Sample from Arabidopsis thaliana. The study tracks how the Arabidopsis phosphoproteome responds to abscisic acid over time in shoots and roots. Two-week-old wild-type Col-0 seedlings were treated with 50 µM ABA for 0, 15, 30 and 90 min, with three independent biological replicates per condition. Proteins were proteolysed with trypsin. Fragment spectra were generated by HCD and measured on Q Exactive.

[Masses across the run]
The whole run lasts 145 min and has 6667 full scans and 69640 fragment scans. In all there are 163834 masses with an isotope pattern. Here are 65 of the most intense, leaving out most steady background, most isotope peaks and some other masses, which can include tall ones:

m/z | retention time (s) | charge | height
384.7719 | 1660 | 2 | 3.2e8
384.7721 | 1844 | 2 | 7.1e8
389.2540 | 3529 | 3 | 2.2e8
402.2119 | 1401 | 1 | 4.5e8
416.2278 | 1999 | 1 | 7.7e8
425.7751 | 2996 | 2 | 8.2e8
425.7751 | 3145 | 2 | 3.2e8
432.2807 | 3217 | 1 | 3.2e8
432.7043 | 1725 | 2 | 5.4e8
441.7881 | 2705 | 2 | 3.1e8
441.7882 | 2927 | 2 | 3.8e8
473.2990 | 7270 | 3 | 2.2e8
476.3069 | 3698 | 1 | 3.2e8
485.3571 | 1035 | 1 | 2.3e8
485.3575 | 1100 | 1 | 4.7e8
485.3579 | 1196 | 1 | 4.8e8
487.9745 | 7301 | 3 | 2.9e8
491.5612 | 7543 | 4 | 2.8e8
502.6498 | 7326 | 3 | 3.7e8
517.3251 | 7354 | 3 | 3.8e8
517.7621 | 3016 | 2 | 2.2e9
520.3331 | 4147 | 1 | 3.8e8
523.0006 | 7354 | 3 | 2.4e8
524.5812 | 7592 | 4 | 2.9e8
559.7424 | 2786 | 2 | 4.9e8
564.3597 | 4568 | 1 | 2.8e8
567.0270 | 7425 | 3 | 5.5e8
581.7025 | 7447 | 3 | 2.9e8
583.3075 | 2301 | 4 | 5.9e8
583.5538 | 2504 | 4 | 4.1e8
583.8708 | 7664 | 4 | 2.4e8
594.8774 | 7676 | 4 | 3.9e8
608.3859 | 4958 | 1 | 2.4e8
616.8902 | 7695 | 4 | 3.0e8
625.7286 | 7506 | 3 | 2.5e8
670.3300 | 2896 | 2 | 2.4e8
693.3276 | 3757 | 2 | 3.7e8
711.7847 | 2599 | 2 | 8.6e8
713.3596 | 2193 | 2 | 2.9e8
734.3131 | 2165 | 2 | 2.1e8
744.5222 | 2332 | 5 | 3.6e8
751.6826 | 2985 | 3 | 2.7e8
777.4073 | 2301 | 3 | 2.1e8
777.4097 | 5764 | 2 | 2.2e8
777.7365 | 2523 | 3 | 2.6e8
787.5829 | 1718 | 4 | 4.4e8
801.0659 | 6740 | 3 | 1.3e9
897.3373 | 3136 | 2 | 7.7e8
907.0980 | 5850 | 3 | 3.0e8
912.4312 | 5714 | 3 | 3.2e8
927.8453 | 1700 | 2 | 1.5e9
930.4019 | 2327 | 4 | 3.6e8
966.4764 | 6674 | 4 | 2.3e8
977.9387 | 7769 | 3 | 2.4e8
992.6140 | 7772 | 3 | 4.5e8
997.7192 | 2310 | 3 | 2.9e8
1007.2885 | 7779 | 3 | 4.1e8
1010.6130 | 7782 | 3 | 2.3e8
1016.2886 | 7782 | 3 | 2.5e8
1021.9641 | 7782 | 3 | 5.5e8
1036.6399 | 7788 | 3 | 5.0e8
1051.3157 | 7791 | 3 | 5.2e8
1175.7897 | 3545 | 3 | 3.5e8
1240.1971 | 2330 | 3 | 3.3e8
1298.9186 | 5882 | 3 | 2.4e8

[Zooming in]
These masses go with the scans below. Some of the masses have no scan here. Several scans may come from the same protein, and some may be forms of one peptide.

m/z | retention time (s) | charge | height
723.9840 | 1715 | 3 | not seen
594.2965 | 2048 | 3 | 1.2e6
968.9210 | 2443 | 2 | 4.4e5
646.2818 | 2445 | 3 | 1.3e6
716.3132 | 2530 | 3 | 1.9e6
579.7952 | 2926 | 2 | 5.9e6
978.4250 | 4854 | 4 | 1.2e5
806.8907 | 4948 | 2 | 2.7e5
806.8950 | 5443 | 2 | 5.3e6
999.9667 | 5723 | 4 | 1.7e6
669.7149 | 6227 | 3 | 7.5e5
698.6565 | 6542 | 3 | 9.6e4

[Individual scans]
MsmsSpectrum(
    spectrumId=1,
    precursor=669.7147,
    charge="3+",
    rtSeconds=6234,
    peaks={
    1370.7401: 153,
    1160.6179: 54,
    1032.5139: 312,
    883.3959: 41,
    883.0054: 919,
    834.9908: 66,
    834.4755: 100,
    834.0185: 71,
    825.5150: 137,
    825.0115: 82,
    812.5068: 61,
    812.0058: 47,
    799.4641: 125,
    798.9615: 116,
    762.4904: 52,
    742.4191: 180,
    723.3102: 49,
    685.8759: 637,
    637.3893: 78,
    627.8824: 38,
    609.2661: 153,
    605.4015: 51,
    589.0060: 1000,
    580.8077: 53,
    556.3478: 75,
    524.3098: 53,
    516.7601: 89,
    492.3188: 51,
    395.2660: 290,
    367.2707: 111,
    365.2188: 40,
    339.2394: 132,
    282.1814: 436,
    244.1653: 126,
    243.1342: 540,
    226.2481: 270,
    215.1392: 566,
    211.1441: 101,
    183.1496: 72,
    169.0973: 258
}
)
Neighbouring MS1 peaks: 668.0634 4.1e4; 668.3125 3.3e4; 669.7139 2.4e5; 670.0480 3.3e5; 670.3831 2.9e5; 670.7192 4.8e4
Rank 1: IEPALLPIKPVLNPTS(+79.97)PK (0.90) / IEPALLPIKPVLNPT(+79.97)SPK (0.10)
These differ only in where the modification sits.
Protein: Protein PHYTOCHROME KINASE SUBSTRATE 4 (PKS4, Q9FYE2)
Peak identities (best match): 244.17 [y2+], 609.27 [y5+], 723.31 [y6+], 1032.51 [y9+], 516.76 [y9++], 1160.62 [y10+], 580.81 [y10++], 1370.74 [y12+], 685.88 [y12++], 742.42 [y13++], 798.96 [y14++], 834.48 [y15++], 883.01 [y16++], 589.01 [y16+++], 243.13 [b2+], 524.31 [b5+], 637.39 [b6+], 834.02 [y16-H3PO4++], 215.14 [a2+], 169.10 [int(PA)], 183.15 [int(LP-CO)], 211.14 [int(LP)], 282.18 [int(PAL)], 339.24 [int(PIK)], 395.27 [int(PALL)], 492.32 [int(PALLP)], 605.40 [int(PALLPI)], 799.46 [y14++ iso1]

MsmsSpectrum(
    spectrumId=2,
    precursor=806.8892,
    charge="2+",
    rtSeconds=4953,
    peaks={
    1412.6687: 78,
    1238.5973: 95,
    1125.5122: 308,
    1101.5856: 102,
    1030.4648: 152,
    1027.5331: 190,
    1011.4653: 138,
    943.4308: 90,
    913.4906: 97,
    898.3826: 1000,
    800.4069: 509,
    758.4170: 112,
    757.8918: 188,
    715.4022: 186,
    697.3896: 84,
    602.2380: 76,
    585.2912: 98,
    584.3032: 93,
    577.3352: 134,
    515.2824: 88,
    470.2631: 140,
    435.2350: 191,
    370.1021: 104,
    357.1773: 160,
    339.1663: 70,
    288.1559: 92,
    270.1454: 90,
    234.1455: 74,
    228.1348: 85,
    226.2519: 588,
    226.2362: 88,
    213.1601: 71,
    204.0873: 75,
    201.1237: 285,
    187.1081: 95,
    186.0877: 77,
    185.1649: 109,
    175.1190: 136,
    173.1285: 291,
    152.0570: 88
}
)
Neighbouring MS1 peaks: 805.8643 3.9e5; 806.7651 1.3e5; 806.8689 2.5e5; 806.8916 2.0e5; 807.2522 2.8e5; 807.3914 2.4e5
Rank 1: SLSSLNLPQAS(+79.97)PYR (0.99)
Protein: Serine/threonine-protein kinase PBL36 (PBL36, F4J0D2)
Peak identities: 175.12 [y1+], 435.24 [y3+], 602.24 [y4+], 898.38 [y7+], 1011.47 [y8+], 1125.51 [y9+], 1238.60 [y10+], 1412.67 [y12+], 201.12 [b2+], 288.16 [b3+], 715.40 [b7+], 800.41 [y7-H3PO4+], 913.49 [y8-H3PO4+], 1027.53 [y9-H3PO4+], 270.15 [b3-H2O+], 357.18 [b4-H2O+], 470.26 [b5-H2O+], 584.30 [b6-H2O+], 585.29 [b6-NH3+], 697.39 [b7-H2O+], 173.13 [a2+], 228.13 [int(LN)]

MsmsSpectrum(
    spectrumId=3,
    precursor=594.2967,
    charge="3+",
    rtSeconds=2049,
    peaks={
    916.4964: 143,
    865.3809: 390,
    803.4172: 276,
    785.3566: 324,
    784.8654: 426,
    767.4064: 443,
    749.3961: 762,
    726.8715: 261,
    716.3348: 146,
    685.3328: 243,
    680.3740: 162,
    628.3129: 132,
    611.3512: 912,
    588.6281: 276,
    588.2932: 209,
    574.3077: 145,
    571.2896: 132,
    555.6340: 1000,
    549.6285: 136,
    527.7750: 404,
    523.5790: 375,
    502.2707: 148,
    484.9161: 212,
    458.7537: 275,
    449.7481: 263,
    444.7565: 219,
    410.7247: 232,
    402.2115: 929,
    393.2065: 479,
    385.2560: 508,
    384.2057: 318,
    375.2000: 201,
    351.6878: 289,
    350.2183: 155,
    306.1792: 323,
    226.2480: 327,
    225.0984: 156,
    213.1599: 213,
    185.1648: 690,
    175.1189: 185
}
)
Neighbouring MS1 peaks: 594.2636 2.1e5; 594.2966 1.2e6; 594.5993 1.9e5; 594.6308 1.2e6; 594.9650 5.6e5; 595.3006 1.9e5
Rank 1: IVHSHQTISS(+79.97)PEPIR (0.99)
Protein: Protein PHYTOCHROME KINASE SUBSTRATE 4 (PKS4, Q9FYE2)
Peak identities: 175.12 [y1+], 385.26 [y3+], 611.35 [y5+], 306.18 [y5++], 865.38 [y7+], 716.33 [y12++], 784.87 [y13++], 523.58 [y13+++], 213.16 [b2+], 350.22 [b3+], 574.31 [b5+], 351.69 [b6++], 803.42 [b7+], 402.21 [b7++], 916.50 [b8+], 458.75 [b8++], 502.27 [b9++], 680.37 [y6-H3PO4+], 767.41 [y7-H3PO4+], 384.21 [y7-H3PO4++], 393.21 [b7-H2O++], 449.75 [b8-H2O++], 185.16 [a2+], 588.29 [prec-H2O+++], 225.10 [int(HS)], 588.63 [prec-H2O+++ iso1]

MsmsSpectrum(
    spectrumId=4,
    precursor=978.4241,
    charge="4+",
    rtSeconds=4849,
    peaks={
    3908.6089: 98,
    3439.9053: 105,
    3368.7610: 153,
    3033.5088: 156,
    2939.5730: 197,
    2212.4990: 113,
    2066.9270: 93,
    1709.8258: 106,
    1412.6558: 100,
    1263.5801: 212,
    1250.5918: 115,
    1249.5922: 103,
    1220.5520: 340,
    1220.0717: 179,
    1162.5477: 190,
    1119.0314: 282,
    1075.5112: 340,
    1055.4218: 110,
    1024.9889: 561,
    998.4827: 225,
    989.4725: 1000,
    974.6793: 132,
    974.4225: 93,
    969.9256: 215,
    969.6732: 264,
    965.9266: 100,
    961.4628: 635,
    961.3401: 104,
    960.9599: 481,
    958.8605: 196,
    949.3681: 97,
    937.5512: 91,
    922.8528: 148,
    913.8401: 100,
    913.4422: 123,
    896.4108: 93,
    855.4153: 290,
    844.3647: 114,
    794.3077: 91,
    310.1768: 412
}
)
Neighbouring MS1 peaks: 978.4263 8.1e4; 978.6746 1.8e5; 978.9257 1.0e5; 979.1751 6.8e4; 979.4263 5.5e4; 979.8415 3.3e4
Rank 1: NSSKPC(+57.02)S(+79.97)TIGDSASDSSTAGPNPSLYNHPEFVTDYK (0.30) / NSS(+79.97)KPC(+57.02)STIGDSASDSSTAGPNPSLYNHPEFVTDYK (0.25) / NS(+79.97)SKPC(+57.02)STIGDSASDSSTAGPNPSLYNHPEFVTDYK (0.25) / NSSKPC(+57.02)ST(+79.97)IGDSASDSSTAGPNPSLYNHPEFVTDYK (0.05)
These differ only in where the modification sits.
Protein: YTH domain-containing family protein (Q9LVM8)
Peak identities (best match): 310.18 [y2+], 998.48 [y8+], 1249.59 [y10+], 1412.66 [y11+], 1709.83 [y14+], 855.42 [y14++], 960.96 [y16++], 989.47 [y17++], 1024.99 [y18++], 1075.51 [y19++], 1119.03 [y20++], 1162.55 [y21++], 1220.07 [y22++], 1263.58 [y23++], 1055.42 [b9+], 794.31 [b15++], 844.36 [b8-H3PO4+], 922.85 [b18-H2O++], 958.86 [b19-NH3++], 961.46 [y16++ iso1], 1250.59 [y10+ iso1]

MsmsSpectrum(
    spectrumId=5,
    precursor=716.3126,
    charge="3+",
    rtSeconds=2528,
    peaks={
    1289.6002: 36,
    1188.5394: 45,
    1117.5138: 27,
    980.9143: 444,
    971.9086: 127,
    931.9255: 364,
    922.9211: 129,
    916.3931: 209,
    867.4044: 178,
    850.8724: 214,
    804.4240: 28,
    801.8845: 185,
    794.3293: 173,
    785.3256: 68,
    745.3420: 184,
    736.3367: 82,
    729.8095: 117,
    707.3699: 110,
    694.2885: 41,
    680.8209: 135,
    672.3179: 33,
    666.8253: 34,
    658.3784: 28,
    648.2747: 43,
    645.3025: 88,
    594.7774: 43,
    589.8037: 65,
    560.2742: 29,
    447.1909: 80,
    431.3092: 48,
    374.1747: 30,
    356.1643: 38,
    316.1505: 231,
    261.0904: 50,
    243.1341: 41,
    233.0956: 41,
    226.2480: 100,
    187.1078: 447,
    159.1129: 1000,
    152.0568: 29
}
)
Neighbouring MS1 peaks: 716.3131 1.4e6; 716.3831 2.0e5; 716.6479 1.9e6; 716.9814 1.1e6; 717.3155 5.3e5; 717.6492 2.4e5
Rank 1: SVEMLEATAS(+79.97)EDEEDRKK (0.98)
Protein: Protein PLASTID MOVEMENT IMPAIRED 1-RELATED 1 (PMIR1, F4K5K6)
Peak identities: 431.31 [y3+], 804.42 [y6+], 694.29 [y11++], 729.81 [y12++], 794.33 [y13++], 850.87 [y14++], 916.39 [y15++], 980.91 [y16++], 187.11 [b2+], 316.15 [b3+], 447.19 [b4+], 560.27 [b5+], 1117.51 [y9-H3PO4+], 1188.54 [y10-H3PO4+], 594.78 [y10-H3PO4++], 1289.60 [y11-H3PO4+], 645.30 [y11-H3PO4++], 680.82 [y12-H3PO4++], 745.34 [y13-H3PO4++], 785.33 [y13-H2O++], 801.88 [y14-H3PO4++], 867.40 [y15-H3PO4++], 931.93 [y16-H3PO4++], 971.91 [y16-H2O++], 159.11 [a2+], 233.10 [int(EM-CO)], 243.13 [int(LE)], 261.09 [int(EM)], 356.16 [int(EML-H2O)], 374.17 [int(EML)]

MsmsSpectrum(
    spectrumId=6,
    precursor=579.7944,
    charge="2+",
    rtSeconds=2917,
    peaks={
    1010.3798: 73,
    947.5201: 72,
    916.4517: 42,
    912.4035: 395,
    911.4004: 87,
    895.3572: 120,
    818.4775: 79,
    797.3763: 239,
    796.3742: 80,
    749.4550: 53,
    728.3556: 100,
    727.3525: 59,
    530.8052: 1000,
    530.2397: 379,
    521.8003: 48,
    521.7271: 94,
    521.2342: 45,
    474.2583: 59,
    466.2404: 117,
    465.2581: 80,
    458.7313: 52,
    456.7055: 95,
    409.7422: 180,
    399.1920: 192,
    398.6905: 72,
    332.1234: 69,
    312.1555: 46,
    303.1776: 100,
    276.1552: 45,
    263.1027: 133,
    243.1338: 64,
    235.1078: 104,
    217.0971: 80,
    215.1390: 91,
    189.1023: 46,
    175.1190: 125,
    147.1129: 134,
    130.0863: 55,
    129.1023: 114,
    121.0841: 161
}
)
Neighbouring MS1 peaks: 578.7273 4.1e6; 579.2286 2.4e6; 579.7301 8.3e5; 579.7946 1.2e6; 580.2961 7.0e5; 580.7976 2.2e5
Rank 1: LES(+79.97)FKVVEK (0.99)
Protein: Serine/threonine-protein kinase PBL36 (PBL36, F4J0D2)
Peak identities: 147.11 [y1+], 276.16 [y2+], 749.46 [y6+], 916.45 [y7+], 458.73 [y7++], 243.13 [b2+], 129.10 [y1-H2O+], 130.09 [y1-NH3+], 818.48 [y7-H3PO4+], 409.74 [y7-H3PO4++], 947.52 [y8-H3PO4+], 474.26 [y8-H3PO4++], 312.16 [b3-H3PO4+], 215.14 [a2+], 530.81 [prec-H3PO4++]

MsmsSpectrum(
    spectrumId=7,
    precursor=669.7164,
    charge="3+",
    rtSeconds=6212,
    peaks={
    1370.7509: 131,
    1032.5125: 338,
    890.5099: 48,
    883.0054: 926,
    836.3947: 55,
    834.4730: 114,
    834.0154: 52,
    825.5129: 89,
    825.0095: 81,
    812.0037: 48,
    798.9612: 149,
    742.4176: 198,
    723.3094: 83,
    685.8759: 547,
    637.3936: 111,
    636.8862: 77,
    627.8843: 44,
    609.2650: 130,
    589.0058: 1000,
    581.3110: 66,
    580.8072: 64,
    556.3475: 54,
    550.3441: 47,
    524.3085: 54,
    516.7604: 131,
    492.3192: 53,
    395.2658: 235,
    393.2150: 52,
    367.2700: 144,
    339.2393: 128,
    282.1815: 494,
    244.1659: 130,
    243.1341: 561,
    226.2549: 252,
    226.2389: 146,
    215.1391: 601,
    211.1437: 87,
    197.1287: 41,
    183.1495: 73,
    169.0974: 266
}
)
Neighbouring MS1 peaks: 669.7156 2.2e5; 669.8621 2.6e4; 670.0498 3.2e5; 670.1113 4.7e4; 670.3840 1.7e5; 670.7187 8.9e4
The same precursor as scan 1 and at about the same time. Recurring here: that scan's y10++, y12+, y12++, y13++, y14++, y15++, y16++ and y16+++.
Rank 1: IEPALLPIKPVLNPTS(+79.97)PK (0.90) / IEPALLPIKPVLNPT(+79.97)SPK (0.10)
These differ only in where the modification sits.
Protein: Protein PHYTOCHROME KINASE SUBSTRATE 4 (PKS4, Q9FYE2)
Peak identities (best match): 244.17 [y2+], 609.27 [y5+], 723.31 [y6+], 836.39 [y7+], 1032.51 [y9+], 516.76 [y9++], 580.81 [y10++], 1370.75 [y12+], 685.88 [y12++], 742.42 [y13++], 798.96 [y14++], 834.47 [y15++], 883.01 [y16++], 589.01 [y16+++], 243.13 [b2+], 524.31 [b5+], 637.39 [b6+], 636.89 [y12-H3PO4++], 834.02 [y16-H3PO4++], 393.22 [b4-H2O+], 215.14 [a2+], 169.10 [int(PA)], 183.15 [int(LP-CO)], 197.13 [int(PV)], 211.14 [int(LP)], 282.18 [int(PAL)], 339.24 [int(PIK)], 395.27 [int(PALL)], 492.32 [int(PALLP)], 581.31 [y10++ iso1]

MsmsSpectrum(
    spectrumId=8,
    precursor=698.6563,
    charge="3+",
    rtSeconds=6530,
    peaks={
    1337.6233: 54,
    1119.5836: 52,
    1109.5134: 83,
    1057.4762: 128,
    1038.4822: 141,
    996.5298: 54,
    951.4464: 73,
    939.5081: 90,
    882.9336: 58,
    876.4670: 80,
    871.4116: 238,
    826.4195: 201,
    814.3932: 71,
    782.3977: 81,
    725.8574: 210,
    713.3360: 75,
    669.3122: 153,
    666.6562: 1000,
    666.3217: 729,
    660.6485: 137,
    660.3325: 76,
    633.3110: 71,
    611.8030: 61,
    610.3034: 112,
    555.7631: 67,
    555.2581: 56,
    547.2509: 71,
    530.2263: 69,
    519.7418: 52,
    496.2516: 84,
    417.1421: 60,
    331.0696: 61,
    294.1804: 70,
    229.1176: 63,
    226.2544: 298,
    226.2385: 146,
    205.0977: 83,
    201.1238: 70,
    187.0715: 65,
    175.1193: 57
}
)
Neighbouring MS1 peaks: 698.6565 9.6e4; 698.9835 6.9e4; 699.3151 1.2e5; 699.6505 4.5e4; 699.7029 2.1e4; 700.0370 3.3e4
Rank 1: NFRPES(+79.97)LLGEGGFGC(+57.02)VFK (0.90)
Protein: Serine/threonine-protein kinase PBL36 (PBL36, F4J0D2) (or a close relative)
Peak identities: 294.18 [y2+], 610.30 [y5+], 814.39 [y7+], 871.41 [y8+], 1057.48 [y10+], 713.34 [b6-H3PO4+], 826.42 [b7-H3PO4+], 939.51 [b8-H3PO4+], 996.53 [b9-H3PO4+]

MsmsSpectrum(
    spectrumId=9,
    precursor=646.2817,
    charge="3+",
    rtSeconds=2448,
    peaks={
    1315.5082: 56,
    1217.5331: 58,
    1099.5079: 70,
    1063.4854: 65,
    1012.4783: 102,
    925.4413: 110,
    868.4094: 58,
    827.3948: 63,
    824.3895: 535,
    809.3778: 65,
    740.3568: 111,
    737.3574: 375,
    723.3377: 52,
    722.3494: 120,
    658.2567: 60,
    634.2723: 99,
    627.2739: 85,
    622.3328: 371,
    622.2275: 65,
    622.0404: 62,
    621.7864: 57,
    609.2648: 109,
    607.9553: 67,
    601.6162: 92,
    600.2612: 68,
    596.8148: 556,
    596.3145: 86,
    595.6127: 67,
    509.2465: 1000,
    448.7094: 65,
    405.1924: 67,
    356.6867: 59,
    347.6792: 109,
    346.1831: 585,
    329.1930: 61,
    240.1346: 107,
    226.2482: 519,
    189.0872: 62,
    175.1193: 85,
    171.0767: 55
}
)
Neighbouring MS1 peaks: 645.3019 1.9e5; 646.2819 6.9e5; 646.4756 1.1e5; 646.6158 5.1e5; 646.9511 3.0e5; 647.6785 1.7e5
Rank 1: EKDQGS(+79.97)ISSTSDLYGNR (0.85) / EKDQGSIS(+79.97)STSDLYGNR (0.10)
These differ only in where the modification sits.
Protein: YTH domain-containing family protein (Q9LVM8)
Peak identities (best match): 175.12 [y1+], 346.18 [y3+], 509.25 [y4+], 622.33 [y5+], 737.36 [y6+], 824.39 [y7+], 925.44 [y8+], 1012.48 [y9+], 1099.51 [y10+], 1315.51 [b12+], 658.26 [b12++], 240.13 [b2-H2O+], 627.27 [b6-H3PO4+], 740.36 [b7-H3PO4+], 827.39 [b8-H3PO4+], 1217.53 [b12-H3PO4+], 609.26 [b12-H3PO4++], 171.08 [int(ST-H2O)], 189.09 [int(ST)]

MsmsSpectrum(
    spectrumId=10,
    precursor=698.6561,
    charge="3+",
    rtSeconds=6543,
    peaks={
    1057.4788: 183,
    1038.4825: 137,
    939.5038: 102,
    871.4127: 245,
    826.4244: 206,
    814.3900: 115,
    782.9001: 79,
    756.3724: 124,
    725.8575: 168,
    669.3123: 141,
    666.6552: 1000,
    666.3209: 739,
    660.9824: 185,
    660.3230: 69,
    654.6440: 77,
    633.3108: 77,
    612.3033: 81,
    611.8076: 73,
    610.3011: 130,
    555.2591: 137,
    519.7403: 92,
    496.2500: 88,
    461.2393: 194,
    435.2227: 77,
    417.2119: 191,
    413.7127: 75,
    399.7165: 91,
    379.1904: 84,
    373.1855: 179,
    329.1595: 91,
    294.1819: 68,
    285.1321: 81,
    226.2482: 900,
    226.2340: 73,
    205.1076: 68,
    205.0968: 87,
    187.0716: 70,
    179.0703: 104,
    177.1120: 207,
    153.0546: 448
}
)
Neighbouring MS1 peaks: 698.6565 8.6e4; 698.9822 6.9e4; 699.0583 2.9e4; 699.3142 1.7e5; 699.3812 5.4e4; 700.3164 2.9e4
Same precursor as scan 8 and at about the same time. The peaks in common include scan 8's y2+, y5+, y7+, y8+ and y10+.
Rank 1: NFRPES(+79.97)LLGEGGFGC(+57.02)VFK (0.90)
Protein: Serine/threonine-protein kinase PBL36 (PBL36, F4J0D2) (or a close relative)
Peak identities: 294.18 [y2+], 610.30 [y5+], 379.19 [y6++], 814.39 [y7+], 871.41 [y8+], 1057.48 [y10+], 826.42 [b7-H3PO4+], 413.71 [b7-H3PO4++], 939.50 [b8-H3PO4+]

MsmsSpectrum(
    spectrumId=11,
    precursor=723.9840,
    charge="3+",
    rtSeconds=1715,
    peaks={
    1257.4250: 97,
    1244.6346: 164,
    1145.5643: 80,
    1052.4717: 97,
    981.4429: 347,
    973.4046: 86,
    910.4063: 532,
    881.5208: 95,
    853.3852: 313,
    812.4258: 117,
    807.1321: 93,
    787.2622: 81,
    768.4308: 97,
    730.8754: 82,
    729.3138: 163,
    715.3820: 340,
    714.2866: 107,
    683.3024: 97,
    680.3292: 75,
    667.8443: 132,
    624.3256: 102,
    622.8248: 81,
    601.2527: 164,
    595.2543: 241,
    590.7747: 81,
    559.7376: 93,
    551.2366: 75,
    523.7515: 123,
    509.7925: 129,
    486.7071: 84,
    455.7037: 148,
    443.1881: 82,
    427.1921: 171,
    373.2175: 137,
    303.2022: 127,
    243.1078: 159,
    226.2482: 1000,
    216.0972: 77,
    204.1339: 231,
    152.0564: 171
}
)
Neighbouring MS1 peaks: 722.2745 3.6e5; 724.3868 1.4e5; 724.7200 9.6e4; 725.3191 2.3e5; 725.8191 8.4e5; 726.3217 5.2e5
Rank 1: NQTDAAGASSSQAAGPTTT(+79.97)PTR (0.65) / NQTDAAGASSSQAAGPTT(+79.97)TPTR (0.15) / NQTDAAGASSSQAAGPT(+79.97)TTPTR (0.10)
These differ only in where the modification sits.
Protein: Histone H3-like centromeric protein CENH3 (CENH3, Q8RVQ9)
Peak identities (best match): 373.22 [y3+], 853.39 [y7+], 427.19 [y7++], 910.41 [y8+], 455.70 [y8++], 981.44 [y9+], 1052.47 [y10+], 590.77 [y11++], 243.11 [b2+], 601.25 [b6+], 729.31 [b8+], 812.43 [y8-H3PO4+], 216.10 [int(GAS)]
Probable second peptide in the scan: LSGGDHIHAGTVVGK (2+), giving 204.13 [y2+], 303.20 [y3+], 680.33 [b7+], 768.43 [y8+], 881.52 [y9+], 1145.56 [b12+], 1244.63 [b13+]

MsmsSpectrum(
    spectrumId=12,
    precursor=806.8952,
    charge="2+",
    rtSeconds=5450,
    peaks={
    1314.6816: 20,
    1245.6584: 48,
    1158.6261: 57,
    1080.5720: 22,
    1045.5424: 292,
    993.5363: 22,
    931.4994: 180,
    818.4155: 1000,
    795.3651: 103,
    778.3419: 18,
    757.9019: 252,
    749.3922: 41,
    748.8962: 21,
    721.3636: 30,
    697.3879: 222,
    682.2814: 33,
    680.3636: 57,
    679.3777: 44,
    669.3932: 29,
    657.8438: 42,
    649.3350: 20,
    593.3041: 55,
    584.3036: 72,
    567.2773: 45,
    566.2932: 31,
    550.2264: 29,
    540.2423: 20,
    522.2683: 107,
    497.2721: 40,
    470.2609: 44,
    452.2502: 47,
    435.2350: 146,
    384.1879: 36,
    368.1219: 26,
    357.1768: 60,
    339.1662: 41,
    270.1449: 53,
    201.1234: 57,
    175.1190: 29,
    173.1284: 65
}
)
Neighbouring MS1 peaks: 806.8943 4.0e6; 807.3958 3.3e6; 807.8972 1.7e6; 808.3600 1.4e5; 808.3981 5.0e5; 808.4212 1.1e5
Same precursor as scan 2, but 8 min later. A modification may sit on another residue here, which would move the fragments between the two sites. Shared peaks include that scan's b2+, y1+ and y3+.
Rank 1: SLS(+79.97)SLNLPQASPYR (0.98)
Protein: Serine/threonine-protein kinase PBL36 (PBL36, F4J0D2)
Peak identities: 175.12 [y1+], 435.24 [y3+], 522.27 [y4+], 593.30 [y5+], 721.36 [y6+], 818.42 [y7+], 931.50 [y8+], 1045.54 [y9+], 1158.63 [y10+], 1245.66 [y11+], 201.12 [b2+], 368.12 [b3+], 682.28 [b6+], 795.37 [b7+], 1314.68 [y12-H3PO4+], 657.84 [y12-H3PO4++], 270.14 [b3-H3PO4+], 357.18 [b4-H3PO4+], 470.26 [b5-H3PO4+], 550.23 [b5-H2O+], 584.30 [b6-H3PO4+], 697.39 [b7-H3PO4+], 778.34 [b7-NH3+], 993.54 [b10-H3PO4+], 1080.57 [b11-H3PO4+], 173.13 [a2+], 757.90 [prec-H3PO4++], 384.19 [int(PQAS)]

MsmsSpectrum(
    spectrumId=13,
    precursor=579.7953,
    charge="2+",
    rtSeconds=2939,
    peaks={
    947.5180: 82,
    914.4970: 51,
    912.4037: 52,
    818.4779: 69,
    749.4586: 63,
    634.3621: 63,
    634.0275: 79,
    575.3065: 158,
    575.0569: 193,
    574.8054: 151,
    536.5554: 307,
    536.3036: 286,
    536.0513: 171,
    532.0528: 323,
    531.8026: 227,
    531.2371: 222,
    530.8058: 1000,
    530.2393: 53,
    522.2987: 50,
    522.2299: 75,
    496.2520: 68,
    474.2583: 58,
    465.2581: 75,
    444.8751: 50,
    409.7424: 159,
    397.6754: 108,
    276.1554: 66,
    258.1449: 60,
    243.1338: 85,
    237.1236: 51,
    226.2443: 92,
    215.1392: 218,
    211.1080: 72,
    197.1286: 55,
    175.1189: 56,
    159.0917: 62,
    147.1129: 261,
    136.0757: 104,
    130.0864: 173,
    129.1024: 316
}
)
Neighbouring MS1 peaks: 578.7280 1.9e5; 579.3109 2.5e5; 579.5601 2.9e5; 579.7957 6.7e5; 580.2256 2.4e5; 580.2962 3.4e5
The same precursor as scan 6 and at about the same time. The peaks in common include that scan's b2+, y1+, y2+ and y6+.
Rank 1: LES(+79.97)FKVVEK (0.99)
Protein: Serine/threonine-protein kinase PBL36 (PBL36, F4J0D2)
Peak identities: 147.11 [y1+], 276.16 [y2+], 749.46 [y6+], 243.13 [b2+], 129.10 [y1-H2O+], 130.09 [y1-NH3+], 258.14 [y2-H2O+], 818.48 [y7-H3PO4+], 409.74 [y7-H3PO4++], 947.52 [y8-H3PO4+], 474.26 [y8-H3PO4++], 914.50 [b8-H3PO4+], 215.14 [a2+], 530.81 [prec-H3PO4++]

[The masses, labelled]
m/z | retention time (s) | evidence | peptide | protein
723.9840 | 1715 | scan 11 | NQTDAAGASSSQAAGPTTT(+79.97)PTR (site uncertain) | CENH3
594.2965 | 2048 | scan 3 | IVHSHQTISS(+79.97)PEPIR | PKS4
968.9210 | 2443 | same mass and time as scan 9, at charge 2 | EKDQGS(+79.97)ISSTSDLYGNR (site uncertain) | YTH domain-containing family protein (Q9LVM8)
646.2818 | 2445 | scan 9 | EKDQGS(+79.97)ISSTSDLYGNR (site uncertain) | YTH domain-containing family protein (Q9LVM8)
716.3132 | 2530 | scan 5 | SVEMLEATAS(+79.97)EDEEDRKK | PMIR1
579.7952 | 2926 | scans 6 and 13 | LES(+79.97)FKVVEK | PBL36
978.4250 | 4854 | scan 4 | NSSKPC(+57.02)S(+79.97)TIGDSASDSSTAGPNPSLYNHPEFVTDYK (site uncertain) | YTH domain-containing family protein (Q9LVM8)
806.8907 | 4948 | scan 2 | SLSSLNLPQAS(+79.97)PYR | PBL36
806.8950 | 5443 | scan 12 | SLS(+79.97)SLNLPQASPYR | PBL36
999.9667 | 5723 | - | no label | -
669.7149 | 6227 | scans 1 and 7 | IEPALLPIKPVLNPTS(+79.97)PK (site uncertain) | PKS4
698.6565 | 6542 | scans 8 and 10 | NFRPES(+79.97)LLGEGGFGC(+57.02)VFK | PBL36 (or a close relative)

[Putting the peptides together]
- Scans 1, 3 and 7: 2 peptides of Protein PHYTOCHROME KINASE SUBSTRATE 4 (PKS4, Q9FYE2). These scans cover residues 175-189 and 244-261 of its 406 residues.
- Scans 2, 6, 8, 10, 12 and 13: 3 peptides of Serine/threonine-protein kinase PBL36 (PBL36, F4J0D2). These scans cover residues 5-13, 125-142 and 450-463 of its 476 residues. 1 of the peptides could also come from a close relative.
- Scans 4 and 9: 2 peptides of YTH domain-containing family protein (Q9LVM8). These scans cover residues 284-300 and 312-347 of its 552 residues.